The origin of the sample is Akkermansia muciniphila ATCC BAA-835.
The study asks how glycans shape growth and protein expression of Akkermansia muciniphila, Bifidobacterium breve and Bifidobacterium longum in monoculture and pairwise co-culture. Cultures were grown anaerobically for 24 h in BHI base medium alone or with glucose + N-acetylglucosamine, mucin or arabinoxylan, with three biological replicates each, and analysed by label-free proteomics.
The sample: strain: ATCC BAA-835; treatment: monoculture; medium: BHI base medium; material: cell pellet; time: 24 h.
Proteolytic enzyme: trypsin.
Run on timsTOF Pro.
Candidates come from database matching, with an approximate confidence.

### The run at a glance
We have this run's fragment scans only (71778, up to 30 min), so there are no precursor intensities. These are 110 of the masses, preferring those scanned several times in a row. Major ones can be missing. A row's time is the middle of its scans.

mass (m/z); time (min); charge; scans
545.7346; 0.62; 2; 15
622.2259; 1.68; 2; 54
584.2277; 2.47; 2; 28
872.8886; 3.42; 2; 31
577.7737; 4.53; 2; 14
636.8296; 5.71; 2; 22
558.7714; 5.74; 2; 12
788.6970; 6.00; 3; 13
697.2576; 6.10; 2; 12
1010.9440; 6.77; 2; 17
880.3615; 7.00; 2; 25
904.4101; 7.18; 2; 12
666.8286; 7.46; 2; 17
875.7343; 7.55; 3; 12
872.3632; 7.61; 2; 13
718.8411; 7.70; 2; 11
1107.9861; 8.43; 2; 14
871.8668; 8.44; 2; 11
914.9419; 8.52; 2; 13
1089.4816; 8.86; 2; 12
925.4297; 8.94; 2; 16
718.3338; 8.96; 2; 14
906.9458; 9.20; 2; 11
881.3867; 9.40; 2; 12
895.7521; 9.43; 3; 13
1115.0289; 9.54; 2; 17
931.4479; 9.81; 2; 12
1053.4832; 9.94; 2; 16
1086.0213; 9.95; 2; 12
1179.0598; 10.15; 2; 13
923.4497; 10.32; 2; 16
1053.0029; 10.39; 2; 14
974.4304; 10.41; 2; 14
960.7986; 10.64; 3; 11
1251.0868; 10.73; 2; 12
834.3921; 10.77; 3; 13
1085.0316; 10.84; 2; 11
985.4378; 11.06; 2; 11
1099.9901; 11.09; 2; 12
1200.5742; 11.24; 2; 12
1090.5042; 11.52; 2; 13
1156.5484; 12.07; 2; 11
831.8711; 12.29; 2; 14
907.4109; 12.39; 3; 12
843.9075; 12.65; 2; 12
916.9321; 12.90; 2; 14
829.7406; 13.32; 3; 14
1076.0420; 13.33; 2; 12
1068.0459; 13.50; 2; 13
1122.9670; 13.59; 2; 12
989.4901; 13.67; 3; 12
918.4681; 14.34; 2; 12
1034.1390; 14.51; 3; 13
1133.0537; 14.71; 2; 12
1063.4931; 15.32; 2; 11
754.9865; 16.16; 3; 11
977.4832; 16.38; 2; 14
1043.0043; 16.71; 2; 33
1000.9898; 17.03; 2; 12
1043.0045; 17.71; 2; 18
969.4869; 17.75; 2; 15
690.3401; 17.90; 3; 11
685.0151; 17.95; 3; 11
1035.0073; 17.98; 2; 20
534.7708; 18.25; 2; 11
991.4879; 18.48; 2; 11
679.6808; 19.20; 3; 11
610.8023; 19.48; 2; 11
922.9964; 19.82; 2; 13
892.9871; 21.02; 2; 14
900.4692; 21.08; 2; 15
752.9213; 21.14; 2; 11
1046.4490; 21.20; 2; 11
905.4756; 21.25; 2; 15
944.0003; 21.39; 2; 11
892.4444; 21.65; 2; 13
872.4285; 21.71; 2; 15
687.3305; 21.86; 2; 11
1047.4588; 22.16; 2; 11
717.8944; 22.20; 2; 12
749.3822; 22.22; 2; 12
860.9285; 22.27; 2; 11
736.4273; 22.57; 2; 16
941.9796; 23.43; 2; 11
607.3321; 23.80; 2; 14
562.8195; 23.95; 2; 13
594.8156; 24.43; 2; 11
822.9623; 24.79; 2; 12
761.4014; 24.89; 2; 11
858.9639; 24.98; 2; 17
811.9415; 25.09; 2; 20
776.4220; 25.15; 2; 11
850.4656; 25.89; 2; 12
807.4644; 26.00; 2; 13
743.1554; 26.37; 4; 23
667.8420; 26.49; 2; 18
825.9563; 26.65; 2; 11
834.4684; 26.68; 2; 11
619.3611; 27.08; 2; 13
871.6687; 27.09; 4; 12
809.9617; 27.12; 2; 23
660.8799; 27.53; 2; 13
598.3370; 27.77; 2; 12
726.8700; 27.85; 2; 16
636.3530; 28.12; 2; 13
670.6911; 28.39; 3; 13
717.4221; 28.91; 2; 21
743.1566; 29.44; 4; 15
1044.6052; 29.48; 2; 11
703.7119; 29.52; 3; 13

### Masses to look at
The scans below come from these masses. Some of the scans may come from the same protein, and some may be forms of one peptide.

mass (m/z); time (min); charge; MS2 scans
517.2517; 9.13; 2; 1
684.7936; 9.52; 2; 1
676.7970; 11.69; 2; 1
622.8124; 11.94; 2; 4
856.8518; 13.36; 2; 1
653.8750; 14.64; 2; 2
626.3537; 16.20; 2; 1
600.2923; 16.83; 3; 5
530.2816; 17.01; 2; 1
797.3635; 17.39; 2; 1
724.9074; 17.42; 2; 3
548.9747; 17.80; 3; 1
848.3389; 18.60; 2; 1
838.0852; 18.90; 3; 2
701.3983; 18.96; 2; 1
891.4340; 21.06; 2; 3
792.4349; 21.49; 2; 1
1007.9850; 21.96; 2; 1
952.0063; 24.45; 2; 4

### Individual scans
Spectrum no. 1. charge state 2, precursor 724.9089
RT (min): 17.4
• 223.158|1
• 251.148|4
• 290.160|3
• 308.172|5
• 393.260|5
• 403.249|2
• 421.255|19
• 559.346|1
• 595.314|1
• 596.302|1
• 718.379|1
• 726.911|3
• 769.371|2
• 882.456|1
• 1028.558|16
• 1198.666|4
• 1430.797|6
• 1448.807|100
Fragment ions: 223.158 = a2; 251.148 = b2; 290.160 = b3-H2O; 308.172 = b3; 393.260 = a4; 403.249 = b4-H2O; 421.255 = b4; 559.346 = y5; 595.314 = b12++; 718.379 = b7; 1028.558 = y10; 1198.666 = y12; 1448.807 = precursor
Top candidate: HLGIPAETAAEVLK, 0.90

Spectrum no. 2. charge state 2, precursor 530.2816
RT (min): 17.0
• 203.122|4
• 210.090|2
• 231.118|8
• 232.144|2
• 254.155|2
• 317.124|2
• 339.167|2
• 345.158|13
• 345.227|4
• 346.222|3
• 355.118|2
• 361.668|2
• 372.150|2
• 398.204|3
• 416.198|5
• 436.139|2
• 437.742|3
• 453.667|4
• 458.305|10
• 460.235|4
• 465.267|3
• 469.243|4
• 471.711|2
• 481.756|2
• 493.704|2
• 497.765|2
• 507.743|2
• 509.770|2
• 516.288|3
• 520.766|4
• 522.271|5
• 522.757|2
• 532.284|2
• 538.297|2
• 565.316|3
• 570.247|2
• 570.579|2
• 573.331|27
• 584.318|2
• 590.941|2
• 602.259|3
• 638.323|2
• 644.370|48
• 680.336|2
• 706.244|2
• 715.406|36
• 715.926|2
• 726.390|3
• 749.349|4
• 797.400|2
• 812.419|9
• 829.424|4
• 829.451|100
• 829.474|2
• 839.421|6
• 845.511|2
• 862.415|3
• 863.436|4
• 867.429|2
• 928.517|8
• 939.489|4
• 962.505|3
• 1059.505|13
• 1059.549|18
Fragment ions: 203.122 = a2; 231.118 = b2; 232.144 = y2; 345.158 = b3; 345.227 = y3; 372.150 = internal-NAAD; 416.198 = b4; 458.305 = y4; 573.331 = y5; 602.259 = b6; 644.370 = y6; 715.406 = y7; 812.419 = y8-NH3; 829.451 = y8; 867.429 = b9-H2O; 928.517 = y9
Top candidate: MVNAADLIGR, 0.99

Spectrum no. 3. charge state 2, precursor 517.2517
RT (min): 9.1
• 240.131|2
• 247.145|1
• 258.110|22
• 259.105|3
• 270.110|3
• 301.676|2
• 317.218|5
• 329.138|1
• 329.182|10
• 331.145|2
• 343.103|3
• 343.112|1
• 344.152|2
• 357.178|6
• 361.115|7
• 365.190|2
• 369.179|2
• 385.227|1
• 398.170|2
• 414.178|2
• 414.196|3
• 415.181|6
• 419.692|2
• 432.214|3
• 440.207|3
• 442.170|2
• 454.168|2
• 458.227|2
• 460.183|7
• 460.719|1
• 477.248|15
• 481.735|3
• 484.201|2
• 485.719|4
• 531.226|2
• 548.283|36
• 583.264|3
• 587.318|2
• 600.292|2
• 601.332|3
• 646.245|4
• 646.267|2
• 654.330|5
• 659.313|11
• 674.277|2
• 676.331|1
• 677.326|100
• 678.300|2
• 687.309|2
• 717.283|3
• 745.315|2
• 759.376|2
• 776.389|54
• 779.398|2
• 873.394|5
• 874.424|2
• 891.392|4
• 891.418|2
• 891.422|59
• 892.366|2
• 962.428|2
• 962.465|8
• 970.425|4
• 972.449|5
Fragment ions: 258.110 = b3; 317.218 = y3; 329.182 = a4; 331.145 = internal-AC[Carbamidomethyl]V; 357.178 = b4; 361.115 = internal-EAC[Carbamidomethyl]; 415.181 = internal-ADVE; 460.183 = internal-VEAC[Carbamidomethyl]; 477.248 = y4; 481.735 = y9++; 548.283 = y5; 659.313 = y6-H2O; 677.326 = y6; 717.283 = b7; 759.376 = y7-NH3; 776.389 = y7; 891.422 = y8; 962.465 = y9
Top candidate: AADVEAC[Carbamidomethyl]VAK, 0.99

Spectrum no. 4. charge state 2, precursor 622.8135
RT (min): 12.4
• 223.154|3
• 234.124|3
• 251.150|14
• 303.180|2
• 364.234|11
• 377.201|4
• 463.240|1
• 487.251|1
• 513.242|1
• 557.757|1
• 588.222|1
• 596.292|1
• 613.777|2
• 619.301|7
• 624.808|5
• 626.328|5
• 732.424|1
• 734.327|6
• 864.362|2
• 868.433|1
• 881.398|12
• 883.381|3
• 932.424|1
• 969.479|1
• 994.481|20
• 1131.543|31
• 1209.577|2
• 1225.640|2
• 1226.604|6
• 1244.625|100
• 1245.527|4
Fragment ions: 223.154 = a2; 251.150 = b2; 364.234 = b3; 377.201 = y3; 487.251 = y4-H2O; 513.242 = internal-HIFD; 557.757 = y9-NH3++; 619.301 = y5; 626.328 = b5; 734.327 = y6; 864.362 = y7-NH3; 868.433 = b7; 881.398 = y7; 969.479 = b8; 994.481 = y8; 1131.543 = y9; 1244.625 = precursor
Top candidate: LHIFDNQTEK, 0.99

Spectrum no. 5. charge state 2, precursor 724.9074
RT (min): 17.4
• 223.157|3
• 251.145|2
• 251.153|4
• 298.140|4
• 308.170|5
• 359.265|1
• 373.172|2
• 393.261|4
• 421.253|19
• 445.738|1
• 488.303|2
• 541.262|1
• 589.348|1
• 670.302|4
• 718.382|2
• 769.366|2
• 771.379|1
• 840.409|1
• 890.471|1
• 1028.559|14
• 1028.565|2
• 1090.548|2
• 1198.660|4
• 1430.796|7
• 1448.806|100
The same precursor as scan 1 and at about the same time. Shared peaks include that scan's b2, b3, b4, b7, y10 and y12.
Fragment ions: 223.157 = a2; 251.153 = b2; 298.140 = internal-PAE; 308.170 = b3; 359.265 = y3; 373.172 = internal-AETA; 393.261 = a4; 421.253 = b4; 445.738 = b9++; 488.303 = y4; 541.262 = internal-PAETAA; 589.348 = b6; 718.382 = b7; 890.471 = b9; 1028.565 = y10; 1090.548 = b11; 1198.660 = y12; 1448.806 = precursor
Top candidate: HLGIPAETAAEVLK, 0.99

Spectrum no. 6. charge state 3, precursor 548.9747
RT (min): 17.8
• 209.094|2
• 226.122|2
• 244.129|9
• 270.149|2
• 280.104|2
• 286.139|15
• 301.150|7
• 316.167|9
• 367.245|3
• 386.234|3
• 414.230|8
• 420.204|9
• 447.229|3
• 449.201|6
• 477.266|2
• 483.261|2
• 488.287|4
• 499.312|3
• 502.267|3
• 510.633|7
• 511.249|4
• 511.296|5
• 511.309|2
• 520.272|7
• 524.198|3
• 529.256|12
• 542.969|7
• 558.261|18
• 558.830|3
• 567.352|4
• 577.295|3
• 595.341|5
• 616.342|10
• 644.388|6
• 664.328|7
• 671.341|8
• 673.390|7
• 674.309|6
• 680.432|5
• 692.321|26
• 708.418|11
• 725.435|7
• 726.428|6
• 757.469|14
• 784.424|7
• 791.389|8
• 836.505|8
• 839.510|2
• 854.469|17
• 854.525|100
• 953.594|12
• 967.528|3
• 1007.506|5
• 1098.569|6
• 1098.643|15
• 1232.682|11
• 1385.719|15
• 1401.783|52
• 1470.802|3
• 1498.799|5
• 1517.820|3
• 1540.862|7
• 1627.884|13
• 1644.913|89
Fragment ions: 244.129 = b2; 286.139 = internal-GLD; 301.150 = b3; 367.245 = internal-PLR; 414.230 = b4; 449.201 = internal-GLDY; 488.287 = y4; 510.633 = y13+++; 511.249 = b5-H2O; 529.256 = b5; 542.969 = precursor-H2O+++; 558.830 = y9++; 616.342 = y10++; 644.388 = y5; 664.328 = a6; 674.309 = b6-H2O; 692.321 = b6; 708.418 = internal-PLRPML; 757.469 = y6; 791.389 = b7; 854.525 = y7; 953.594 = y8; 1385.719 = b12; 1401.783 = y12; 1470.802 = a13; 1498.799 = b13; 1644.913 = precursor
Top candidate: DKGLDYVPLRPMLK, 0.99

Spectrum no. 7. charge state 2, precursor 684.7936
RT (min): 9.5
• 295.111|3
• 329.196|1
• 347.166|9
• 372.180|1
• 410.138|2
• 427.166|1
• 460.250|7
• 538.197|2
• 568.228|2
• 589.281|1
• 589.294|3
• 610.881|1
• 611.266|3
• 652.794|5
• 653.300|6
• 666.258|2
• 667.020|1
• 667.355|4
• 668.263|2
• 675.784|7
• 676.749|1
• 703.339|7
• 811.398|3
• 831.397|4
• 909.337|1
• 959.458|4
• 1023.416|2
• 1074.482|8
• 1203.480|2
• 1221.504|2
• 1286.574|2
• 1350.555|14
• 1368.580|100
Fragment ions: 295.111 = b2; 347.166 = y3; 410.138 = b3; 460.250 = y4; 538.197 = b4; 589.294 = y5; 611.266 = y10++; 652.794 = precursor-CH4SO++; 653.300 = precursor-CH4SO++ iso1; 666.258 = b5; 675.784 = precursor-H2O++; 703.339 = y6; 831.397 = y7; 909.337 = b7; 959.458 = y8; 1074.482 = y9; 1221.504 = y10; 1368.580 = precursor
Top candidate: FM[Oxidation]DQQNELGDR, 0.99

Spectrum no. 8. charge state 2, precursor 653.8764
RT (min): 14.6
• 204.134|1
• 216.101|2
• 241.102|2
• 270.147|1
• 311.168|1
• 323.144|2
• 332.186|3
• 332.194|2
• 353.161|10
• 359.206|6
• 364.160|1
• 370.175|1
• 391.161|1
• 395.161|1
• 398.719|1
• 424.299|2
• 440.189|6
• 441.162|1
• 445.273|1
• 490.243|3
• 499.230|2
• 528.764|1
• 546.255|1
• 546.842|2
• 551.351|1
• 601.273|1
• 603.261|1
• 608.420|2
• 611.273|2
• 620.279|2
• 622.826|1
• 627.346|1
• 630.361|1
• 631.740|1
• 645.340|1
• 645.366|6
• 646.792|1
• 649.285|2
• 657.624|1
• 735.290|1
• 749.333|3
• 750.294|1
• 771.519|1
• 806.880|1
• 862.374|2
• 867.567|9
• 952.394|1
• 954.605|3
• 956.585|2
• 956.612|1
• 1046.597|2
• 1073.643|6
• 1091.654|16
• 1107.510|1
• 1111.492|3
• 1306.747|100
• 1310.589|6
Fragment ions: 204.134 = y2; 216.101 = b2; 332.194 = y4; 353.161 = b3; 440.189 = b4; 445.273 = y5; 645.366 = precursor-NH3++; 867.567 = y9; 954.605 = y10; 1046.597 = b10; 1073.643 = y11-H2O; 1091.654 = y11; 1306.747 = precursor
Top candidate: SQHSPVILIAGGK, 0.99

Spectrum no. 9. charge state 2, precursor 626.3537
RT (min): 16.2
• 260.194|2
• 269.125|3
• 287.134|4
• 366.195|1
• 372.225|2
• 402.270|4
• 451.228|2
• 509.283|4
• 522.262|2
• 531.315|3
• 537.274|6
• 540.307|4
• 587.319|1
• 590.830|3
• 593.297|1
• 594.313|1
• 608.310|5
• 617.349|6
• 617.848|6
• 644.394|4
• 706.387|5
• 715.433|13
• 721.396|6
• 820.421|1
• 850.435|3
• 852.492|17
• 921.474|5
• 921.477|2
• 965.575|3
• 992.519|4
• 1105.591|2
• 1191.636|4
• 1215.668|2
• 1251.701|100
Fragment ions: 260.194 = y2; 269.125 = b3-H2O; 287.134 = b3; 402.270 = y4; 451.228 = internal-HALE; 509.283 = a5; 531.315 = y5; 537.274 = b5; 540.307 = y10++; 590.830 = y11++; 608.310 = b6; 617.349 = precursor-H2O++; 617.848 = precursor-NH3++; 644.394 = y6; 715.433 = y7; 721.396 = b7; 850.435 = b8; 852.492 = y8; 921.477 = b9; 965.575 = y9; 992.519 = b10; 1105.591 = b11; 1251.701 = precursor
Top candidate: ATNLHALEAALK, 0.99

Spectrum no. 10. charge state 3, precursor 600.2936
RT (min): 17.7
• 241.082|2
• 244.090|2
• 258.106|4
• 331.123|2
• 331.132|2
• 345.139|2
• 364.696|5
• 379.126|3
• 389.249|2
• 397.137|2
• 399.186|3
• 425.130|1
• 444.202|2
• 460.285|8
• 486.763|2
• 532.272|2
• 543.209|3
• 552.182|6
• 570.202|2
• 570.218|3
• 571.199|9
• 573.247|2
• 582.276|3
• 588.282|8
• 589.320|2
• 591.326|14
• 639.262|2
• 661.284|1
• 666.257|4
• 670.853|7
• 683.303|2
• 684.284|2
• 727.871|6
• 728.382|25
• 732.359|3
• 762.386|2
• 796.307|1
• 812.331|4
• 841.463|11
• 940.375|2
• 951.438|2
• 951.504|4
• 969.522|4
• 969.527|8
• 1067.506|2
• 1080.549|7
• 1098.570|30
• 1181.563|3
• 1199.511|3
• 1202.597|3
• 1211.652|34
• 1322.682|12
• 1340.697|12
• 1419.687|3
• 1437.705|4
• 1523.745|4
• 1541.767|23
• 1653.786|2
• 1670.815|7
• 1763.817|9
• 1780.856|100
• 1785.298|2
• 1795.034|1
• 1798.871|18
Fragment ions: 241.082 = b2-NH3; 244.090 = internal-NE; 258.106 = b2; 331.123 = internal-ESN; 345.139 = b3; 364.696 = y6++; 389.249 = y3; 460.285 = y4; 570.218 = b5-H2O; 571.199 = b5-NH3; 591.326 = y5; 670.853 = y11++; 683.303 = b6-H2O; 684.284 = b6-NH3; 727.871 = y12++; 728.382 = y6; 762.386 = y13-H2O++; 812.331 = b7-H2O; 841.463 = y7; 969.527 = y8; 1080.549 = y9-H2O; 1098.570 = y9; 1211.652 = y10; 1322.682 = y11-H2O; 1340.697 = y11; 1437.705 = y12-NH3; 1541.767 = y13; 1653.786 = y14-NH3; 1670.815 = y14; 1798.871 = precursor
Top candidate: QESNELEQIHMALTR, 0.99

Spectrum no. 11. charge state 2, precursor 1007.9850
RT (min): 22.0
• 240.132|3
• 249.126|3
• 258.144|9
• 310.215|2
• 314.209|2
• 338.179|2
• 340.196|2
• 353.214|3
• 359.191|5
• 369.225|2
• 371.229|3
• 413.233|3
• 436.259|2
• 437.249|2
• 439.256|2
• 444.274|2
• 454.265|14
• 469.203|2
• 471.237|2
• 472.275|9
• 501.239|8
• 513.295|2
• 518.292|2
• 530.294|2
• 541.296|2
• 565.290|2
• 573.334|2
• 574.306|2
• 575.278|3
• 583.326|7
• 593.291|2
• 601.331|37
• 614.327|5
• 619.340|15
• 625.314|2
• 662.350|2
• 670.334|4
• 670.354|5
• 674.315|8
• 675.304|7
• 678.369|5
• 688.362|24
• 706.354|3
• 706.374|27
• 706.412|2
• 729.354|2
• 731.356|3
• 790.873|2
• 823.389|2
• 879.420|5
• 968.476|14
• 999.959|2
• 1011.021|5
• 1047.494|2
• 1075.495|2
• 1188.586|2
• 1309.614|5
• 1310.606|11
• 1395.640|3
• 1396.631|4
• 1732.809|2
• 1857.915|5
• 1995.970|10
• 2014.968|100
Fragment ions: 240.132 = b3-H2O; 258.144 = b3; 338.179 = y2; 353.214 = b4-H2O; 371.229 = b4; 454.265 = b5-H2O; 472.275 = b5; 501.239 = y3; 601.331 = b6-H2O; 614.327 = y4; 619.340 = b6; 688.362 = b7-H2O; 706.374 = b7; 729.354 = y5; 879.420 = y15++; 968.476 = y8; 1047.494 = b10; 1396.631 = y12; 2014.968 = precursor
Top candidate: ASVLTFSPEDPAADLYYR, 0.99

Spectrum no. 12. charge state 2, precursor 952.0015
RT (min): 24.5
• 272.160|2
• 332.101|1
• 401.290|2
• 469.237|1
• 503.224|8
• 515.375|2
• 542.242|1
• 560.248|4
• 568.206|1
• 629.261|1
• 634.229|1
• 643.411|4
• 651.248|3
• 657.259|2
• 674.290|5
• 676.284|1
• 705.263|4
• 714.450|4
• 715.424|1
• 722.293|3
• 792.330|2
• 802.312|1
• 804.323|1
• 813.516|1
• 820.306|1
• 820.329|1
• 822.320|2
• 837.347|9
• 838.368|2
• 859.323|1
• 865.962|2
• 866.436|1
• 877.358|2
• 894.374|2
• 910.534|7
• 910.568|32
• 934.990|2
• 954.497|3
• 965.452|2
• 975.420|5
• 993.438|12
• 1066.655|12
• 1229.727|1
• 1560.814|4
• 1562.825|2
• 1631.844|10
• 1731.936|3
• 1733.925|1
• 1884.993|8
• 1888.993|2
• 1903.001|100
Fragment ions: 272.160 = b3; 332.101 = internal-C[Carbamidomethyl]GN; 401.290 = y3; 503.224 = b5; 542.242 = b6-H2O; 560.248 = b6; 643.411 = y5; 657.259 = b7-NH3; 674.290 = b7; 714.450 = y6; 813.516 = y7; 820.329 = b8-NH3; 837.347 = b8; 865.962 = y16++; 877.358 = b9-NH3; 894.374 = b9; 910.568 = y8; 965.452 = a10; 975.420 = b10-H2O; 993.438 = b10; 1066.655 = y10; 1229.727 = y11; 1560.814 = y14; 1631.844 = y15; 1903.001 = precursor
Top candidate: TAVAC[Carbamidomethyl]GNYGVPVAEILLR, 0.90

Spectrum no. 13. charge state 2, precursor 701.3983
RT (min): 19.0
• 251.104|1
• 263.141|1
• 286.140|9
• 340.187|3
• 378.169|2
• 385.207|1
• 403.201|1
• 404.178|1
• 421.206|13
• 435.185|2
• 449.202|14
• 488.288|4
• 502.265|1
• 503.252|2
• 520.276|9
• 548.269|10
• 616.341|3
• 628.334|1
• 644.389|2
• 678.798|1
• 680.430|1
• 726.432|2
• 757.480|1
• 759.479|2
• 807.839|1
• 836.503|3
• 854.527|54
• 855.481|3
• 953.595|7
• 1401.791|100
Relative to scan 6, this peptide measures about 243.12 Da lighter. Shared peaks include that scan's y4, y5, y6, y7, y8 and y10++. Shifted by that mass: that scan's b5 to 286.140 (b3 here), b6 to 449.202 (b4 here), b7 to 548.269 (b5 here).
Fragment ions: 286.140 = b3; 421.206 = a4; 449.202 = b4; 488.288 = y4; 520.276 = a5; 548.269 = b5; 616.341 = y10++; 644.389 = y5; 757.480 = y6; 854.527 = y7; 953.595 = y8; 1401.791 = precursor
Top candidate: GLDYVPLRPMLK, 0.99

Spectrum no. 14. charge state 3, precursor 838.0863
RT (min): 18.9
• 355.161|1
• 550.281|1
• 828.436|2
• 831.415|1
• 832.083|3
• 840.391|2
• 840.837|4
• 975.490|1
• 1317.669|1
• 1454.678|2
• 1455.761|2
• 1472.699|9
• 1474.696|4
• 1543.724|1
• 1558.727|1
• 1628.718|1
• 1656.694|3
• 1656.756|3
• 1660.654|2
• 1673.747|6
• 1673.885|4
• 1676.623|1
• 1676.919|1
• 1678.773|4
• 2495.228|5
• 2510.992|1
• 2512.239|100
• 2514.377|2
Fragment ions: 832.083 = precursor-H2O+++; 1543.724 = b13; 2512.239 = precursor
Top candidate: EVESLRQESNELEQIHMALTR, 0.60

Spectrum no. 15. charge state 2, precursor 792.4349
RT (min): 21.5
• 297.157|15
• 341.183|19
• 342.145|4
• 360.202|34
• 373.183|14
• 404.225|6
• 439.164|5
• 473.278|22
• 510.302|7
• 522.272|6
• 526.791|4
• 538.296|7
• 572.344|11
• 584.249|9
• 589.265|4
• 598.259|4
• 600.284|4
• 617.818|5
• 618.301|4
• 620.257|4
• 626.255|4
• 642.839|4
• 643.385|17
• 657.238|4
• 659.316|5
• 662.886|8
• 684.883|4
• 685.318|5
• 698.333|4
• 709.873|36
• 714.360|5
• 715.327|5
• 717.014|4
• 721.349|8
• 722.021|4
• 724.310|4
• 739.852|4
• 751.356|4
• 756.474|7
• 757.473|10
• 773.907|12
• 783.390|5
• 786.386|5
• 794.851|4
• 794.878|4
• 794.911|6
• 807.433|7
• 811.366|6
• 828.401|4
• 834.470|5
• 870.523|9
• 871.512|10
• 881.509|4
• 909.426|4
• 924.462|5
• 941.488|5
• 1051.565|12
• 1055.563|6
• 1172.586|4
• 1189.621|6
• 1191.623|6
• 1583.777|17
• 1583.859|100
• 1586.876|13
Fragment ions: 360.202 = y4; 473.278 = y5; 572.344 = y6; 584.249 = b5-NH3; 643.385 = y7; 662.886 = y13++; 714.360 = b6; 756.474 = y8; 811.366 = b7-NH3; 828.401 = b7; 870.523 = y9; 924.462 = b8-NH3; 941.488 = b8; 1583.859 = precursor
Top candidate: MQLNNLNIAVLGAGR, 0.99

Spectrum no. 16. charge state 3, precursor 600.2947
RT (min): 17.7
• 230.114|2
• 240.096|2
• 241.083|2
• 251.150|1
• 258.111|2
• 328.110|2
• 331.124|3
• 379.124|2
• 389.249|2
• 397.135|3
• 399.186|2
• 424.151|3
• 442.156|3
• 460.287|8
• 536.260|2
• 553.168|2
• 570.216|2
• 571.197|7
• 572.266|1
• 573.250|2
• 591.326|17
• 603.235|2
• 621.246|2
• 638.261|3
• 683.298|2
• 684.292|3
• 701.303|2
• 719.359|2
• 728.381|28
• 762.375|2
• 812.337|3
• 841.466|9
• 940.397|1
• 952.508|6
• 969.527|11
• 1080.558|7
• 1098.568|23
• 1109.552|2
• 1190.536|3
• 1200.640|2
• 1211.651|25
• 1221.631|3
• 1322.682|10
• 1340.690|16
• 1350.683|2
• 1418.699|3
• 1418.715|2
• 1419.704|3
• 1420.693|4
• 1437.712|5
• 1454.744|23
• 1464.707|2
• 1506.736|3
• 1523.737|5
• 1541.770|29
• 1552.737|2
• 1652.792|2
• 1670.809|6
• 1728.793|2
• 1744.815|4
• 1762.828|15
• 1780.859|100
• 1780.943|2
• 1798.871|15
The same precursor as scan 10 and at about the same time. Shared peaks include scan 10's y6, y7, y8, y9, y10, y11, y13 and y14.
Fragment ions: 230.114 = a2; 240.096 = b2-H2O; 241.083 = b2-NH3; 251.150 = internal-IH; 258.111 = b2; 328.110 = b3-NH3; 331.124 = internal-ESN; 389.249 = y3; 442.156 = b4-NH3; 460.287 = y4; 570.216 = b5-H2O; 571.197 = b5-NH3; 591.326 = y5; 683.298 = b6-H2O; 701.303 = b6; 719.359 = y12-NH3++; 728.381 = y6; 812.337 = b7-H2O; 841.466 = y7; 940.397 = b8-H2O; 952.508 = y8-NH3; 969.527 = y8; 1080.558 = y9-H2O; 1098.568 = y9; 1190.536 = b10-H2O; 1211.651 = y10; 1322.682 = y11-H2O; 1340.690 = y11; 1437.712 = y12-NH3; 1454.744 = y12; 1541.770 = y13; 1652.792 = y14-H2O; 1670.809 = y14; 1798.871 = precursor
Top candidate: QESNELEQIHMALTR, 0.99

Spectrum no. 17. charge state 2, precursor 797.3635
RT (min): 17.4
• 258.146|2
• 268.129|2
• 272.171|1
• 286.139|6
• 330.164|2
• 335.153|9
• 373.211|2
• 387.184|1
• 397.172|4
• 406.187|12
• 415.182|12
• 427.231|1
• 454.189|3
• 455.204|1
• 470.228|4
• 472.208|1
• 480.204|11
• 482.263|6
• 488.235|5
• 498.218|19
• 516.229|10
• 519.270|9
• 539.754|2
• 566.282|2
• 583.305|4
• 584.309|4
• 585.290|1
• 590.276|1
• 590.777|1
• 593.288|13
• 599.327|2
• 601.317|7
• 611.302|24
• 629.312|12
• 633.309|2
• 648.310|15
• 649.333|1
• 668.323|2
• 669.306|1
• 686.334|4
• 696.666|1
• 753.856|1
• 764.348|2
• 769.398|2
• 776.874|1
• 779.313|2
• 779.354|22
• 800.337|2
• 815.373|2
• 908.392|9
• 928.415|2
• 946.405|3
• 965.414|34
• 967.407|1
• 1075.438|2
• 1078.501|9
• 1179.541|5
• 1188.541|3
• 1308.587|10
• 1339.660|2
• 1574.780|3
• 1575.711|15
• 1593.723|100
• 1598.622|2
Fragment ions: 258.146 = a3; 268.129 = b3-H2O; 286.139 = b3; 330.164 = internal-VET; 335.153 = y2; 387.184 = a4; 397.172 = b4-H2O; 406.187 = y3; 415.182 = b4; 488.235 = a5; 498.218 = b5-H2O; 516.229 = b5; 519.270 = y4; 539.754 = y9++; 590.276 = y10++; 590.777 = y10++ iso1; 601.317 = a6; 611.302 = b6-H2O; 629.312 = b6; 648.310 = y5; 668.323 = b7-H2O; 686.334 = b7; 779.354 = y6; 815.373 = b8; 908.392 = y7; 928.415 = b9-H2O; 946.405 = b9; 965.414 = y8; 1078.501 = y9; 1179.541 = y10; 1188.541 = b11; 1308.587 = y11; 1593.723 = precursor
Top candidate: EGVETIGEMELAC[Carbamidomethyl]R, 0.99

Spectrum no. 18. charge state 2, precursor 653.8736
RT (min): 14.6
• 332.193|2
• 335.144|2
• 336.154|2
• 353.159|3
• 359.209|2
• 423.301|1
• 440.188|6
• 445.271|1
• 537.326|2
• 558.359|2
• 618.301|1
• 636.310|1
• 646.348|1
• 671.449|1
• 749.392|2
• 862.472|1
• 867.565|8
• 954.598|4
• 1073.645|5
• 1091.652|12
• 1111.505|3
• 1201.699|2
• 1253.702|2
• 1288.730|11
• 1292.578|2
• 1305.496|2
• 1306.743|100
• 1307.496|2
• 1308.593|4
The same precursor as scan 8 and at about the same time. The peaks in common include that scan's b3, b4, y4, y5, y9, y10 and y11.
Fragment ions: 332.193 = y4; 335.144 = b3-H2O; 353.159 = b3; 440.188 = b4; 445.271 = y5; 537.326 = y11-H2O++; 558.359 = y6; 618.301 = b6-H2O; 636.310 = b6; 671.449 = y7; 749.392 = b7; 862.472 = b8; 867.565 = y9; 954.598 = y10; 1073.645 = y11-H2O; 1091.652 = y11; 1201.699 = y12-H2O; 1306.743 = precursor
Top candidate: SQHSPVILIAGGK, 0.99

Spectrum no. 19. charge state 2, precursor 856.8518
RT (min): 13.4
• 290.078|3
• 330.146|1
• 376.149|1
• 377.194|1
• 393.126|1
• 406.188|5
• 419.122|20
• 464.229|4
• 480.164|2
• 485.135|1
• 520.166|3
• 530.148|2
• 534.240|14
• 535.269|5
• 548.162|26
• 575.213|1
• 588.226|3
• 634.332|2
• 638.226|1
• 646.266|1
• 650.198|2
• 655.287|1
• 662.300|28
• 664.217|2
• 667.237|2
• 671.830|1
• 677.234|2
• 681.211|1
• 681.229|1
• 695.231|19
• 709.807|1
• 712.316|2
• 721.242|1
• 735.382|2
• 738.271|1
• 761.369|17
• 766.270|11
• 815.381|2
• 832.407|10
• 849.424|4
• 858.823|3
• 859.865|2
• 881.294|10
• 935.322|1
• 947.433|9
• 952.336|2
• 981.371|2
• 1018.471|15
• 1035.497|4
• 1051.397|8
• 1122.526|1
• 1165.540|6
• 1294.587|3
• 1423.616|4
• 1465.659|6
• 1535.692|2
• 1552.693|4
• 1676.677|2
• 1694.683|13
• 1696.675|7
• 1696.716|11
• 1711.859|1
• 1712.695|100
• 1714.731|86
Fragment ions: 290.078 = b2; 406.188 = y3; 419.122 = b3; 520.166 = a4; 530.148 = b4-H2O; 534.240 = y4; 548.162 = b4; 662.300 = y5; 667.237 = a5; 695.231 = b5; 712.316 = y12++; 738.271 = a6; 761.369 = y6; 766.270 = b6; 815.381 = y7-NH3; 832.407 = y7; 881.294 = b7; 947.433 = y8; 952.336 = b8; 1018.471 = y9; 1051.397 = b9; 1165.540 = y10; 1294.587 = y11; 1423.616 = y12; 1712.695 = precursor
Top candidate: C[Carbamidomethyl]EEEFADAVQQC[Carbamidomethyl]AR, 0.99

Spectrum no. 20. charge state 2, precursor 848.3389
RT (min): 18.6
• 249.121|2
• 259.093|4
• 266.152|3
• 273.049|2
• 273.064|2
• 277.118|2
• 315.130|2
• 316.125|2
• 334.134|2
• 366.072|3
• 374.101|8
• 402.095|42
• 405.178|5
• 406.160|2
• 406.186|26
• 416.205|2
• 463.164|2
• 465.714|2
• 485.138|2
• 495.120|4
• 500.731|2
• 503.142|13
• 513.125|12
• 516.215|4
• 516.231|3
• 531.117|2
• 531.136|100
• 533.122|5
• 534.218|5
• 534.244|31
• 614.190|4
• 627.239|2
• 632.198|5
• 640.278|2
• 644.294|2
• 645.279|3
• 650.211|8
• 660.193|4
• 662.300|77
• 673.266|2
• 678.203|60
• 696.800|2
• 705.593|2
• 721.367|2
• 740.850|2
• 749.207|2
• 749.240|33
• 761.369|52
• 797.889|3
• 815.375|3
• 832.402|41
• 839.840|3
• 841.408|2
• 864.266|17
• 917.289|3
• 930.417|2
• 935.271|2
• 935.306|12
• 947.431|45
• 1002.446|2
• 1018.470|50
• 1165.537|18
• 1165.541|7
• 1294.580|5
Compared with scan 19, this peptide measures about 17.03 Da lighter. The peaks in common include that scan's y4, y5, y6, y7, y8, y9, y10 and y11. Moved by the same mass: that scan's b2 to 273.049, b3 to 402.095, b4 to 531.136, b5 to 678.203, b6 to 749.240.
Fragment ions: 249.121 = internal-EF-CO; 259.093 = internal-EE; 273.049 = b2; 277.118 = internal-EF; 374.101 = a3; 402.095 = b3; 406.160 = internal-EEF; 406.186 = y3; 500.731 = y9-H2O++; 503.142 = a4; 513.125 = b4-H2O; 516.231 = y4-H2O; 531.136 = b4; 534.244 = y4; 645.279 = y5-NH3; 650.211 = a5; 660.193 = b5-H2O; 662.300 = y5; 678.203 = b5; 749.240 = b6; 761.369 = y6; 815.375 = y7-NH3; 832.402 = y7; 864.266 = b7; 917.289 = b8-H2O; 935.306 = b8; 947.431 = y8; 1018.470 = y9; 1165.541 = y10; 1294.580 = y11
Top candidate: C[Pyro-carbamidomethyl]EEEFADAVQQC[Carbamidomethyl]AR, 0.75

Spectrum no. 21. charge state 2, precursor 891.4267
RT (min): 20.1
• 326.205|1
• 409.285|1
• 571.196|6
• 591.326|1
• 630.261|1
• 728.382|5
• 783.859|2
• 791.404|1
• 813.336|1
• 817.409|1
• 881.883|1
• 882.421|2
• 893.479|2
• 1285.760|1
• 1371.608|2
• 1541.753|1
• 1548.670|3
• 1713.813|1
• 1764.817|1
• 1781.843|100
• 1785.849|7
Relative to scan 10, the neutral mass is about 17.02 Da lighter. The peaks in common include scan 10's y5, y6 and y13.
Fragment ions: 571.196 = b5; 591.326 = y5; 728.382 = y6; 882.421 = precursor-H2O++; 1541.753 = y13; 1781.843 = precursor
Top candidate: [Gln->pyro-Glu]-QESNELEQIHMALTR, 0.90

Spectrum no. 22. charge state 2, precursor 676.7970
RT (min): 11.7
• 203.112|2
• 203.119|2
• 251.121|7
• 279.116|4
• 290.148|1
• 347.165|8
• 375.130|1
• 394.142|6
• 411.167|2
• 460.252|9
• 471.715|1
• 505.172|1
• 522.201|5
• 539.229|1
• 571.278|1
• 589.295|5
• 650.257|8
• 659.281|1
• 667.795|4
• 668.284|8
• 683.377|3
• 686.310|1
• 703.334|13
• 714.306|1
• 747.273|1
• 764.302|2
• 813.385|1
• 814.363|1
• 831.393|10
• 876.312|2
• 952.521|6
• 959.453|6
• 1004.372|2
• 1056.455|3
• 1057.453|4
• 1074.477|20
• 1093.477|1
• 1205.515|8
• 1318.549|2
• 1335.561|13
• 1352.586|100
Relative to scan 7, this peptide measures about 15.99 Da lighter. Recurring here: that scan's y3, y4, y5, y6, y7, y8 and y9. Shifted by that mass: scan 7's b2 to 279.116, b3 to 394.142, b4 to 522.201, b5 to 650.257, y10 to 1205.515.
Fragment ions: 251.121 = a2; 279.116 = b2; 290.148 = y2; 347.165 = y3; 375.130 = internal-MDQ; 394.142 = b3; 460.252 = y4; 471.715 = y8-NH3++; 505.172 = b4-NH3; 522.201 = b4; 571.278 = y5-H2O; 589.295 = y5; 650.257 = b5; 667.795 = precursor-H2O++; 668.284 = precursor-NH3++; 686.310 = y6-NH3; 703.334 = y6; 747.273 = b6-NH3; 764.302 = b6; 813.385 = y7-H2O; 814.363 = y7-NH3; 831.393 = y7; 876.312 = b7-NH3; 959.453 = y8; 1056.455 = y9-H2O; 1057.453 = y9-NH3; 1074.477 = y9; 1205.515 = y10; 1352.586 = precursor
Top candidate: FMDQQNELGDR, 0.99

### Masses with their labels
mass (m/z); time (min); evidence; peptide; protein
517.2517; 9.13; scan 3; AADVEAC[Carbamidomethyl]VAK; murD
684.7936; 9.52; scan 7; FM[Oxidation]DQQNELGDR; Uncharacterized protein (B2UMP7)
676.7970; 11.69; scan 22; FMDQQNELGDR; Uncharacterized protein (B2UMP7)
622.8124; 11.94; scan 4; LHIFDNQTEK; murD
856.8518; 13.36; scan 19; C[Carbamidomethyl]EEEFADAVQQC[Carbamidomethyl]AR; Uncharacterized protein (B2UMP7)
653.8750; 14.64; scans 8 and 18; SQHSPVILIAGGK; murD
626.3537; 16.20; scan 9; ATNLHALEAALK; murD
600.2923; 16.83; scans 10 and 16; QESNELEQIHMALTR; Uncharacterized protein (B2UMP7)
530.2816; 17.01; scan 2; MVNAADLIGR; Uncharacterized protein (B2UMP7)
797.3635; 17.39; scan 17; EGVETIGEMELAC[Carbamidomethyl]R; murD
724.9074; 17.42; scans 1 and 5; HLGIPAETAAEVLK; murD
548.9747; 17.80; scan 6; DKGLDYVPLRPMLK; murD
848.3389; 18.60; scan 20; C[Pyro-carbamidomethyl]EEEFADAVQQC[Carbamidomethyl]AR (uncertain); Uncharacterized protein (B2UMP7), if the peptide is right
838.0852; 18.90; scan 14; EVESLRQESNELEQIHMALTR (uncertain); Uncharacterized protein (B2UMP7), if the peptide is right
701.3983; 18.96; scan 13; GLDYVPLRPMLK; murD
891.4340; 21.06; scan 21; [Gln->pyro-Glu]-QESNELEQIHMALTR; Uncharacterized protein (B2UMP7)
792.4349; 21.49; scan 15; MQLNNLNIAVLGAGR; murD
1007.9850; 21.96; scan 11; ASVLTFSPEDPAADLYYR; murD
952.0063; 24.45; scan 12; TAVAC[Carbamidomethyl]GNYGVPVAEILLR; murD

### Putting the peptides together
- Scans 1, 3, 4, 5, 6, 8, 9, 11, 12, 13, 15, 17 and 18: 11 peptides of UDP-N-acetylmuramoylalanine--D-glutamate ligase (murD, B2UPV8). These scans cover residues 1-15, 85-98, 130-147, 198-207, 223-240, 277-290, 316-354 and 383-392 of its 436 residues.
- Scans 2, 7, 10, 16, 19, 21 and 22: 4 peptides of Uncharacterized protein (Amuc_1785, B2UMP7). These scans cover residues 53-73, 80-94 and 126-139 of its 195 residues. Scans 14 and 20 may belong here too.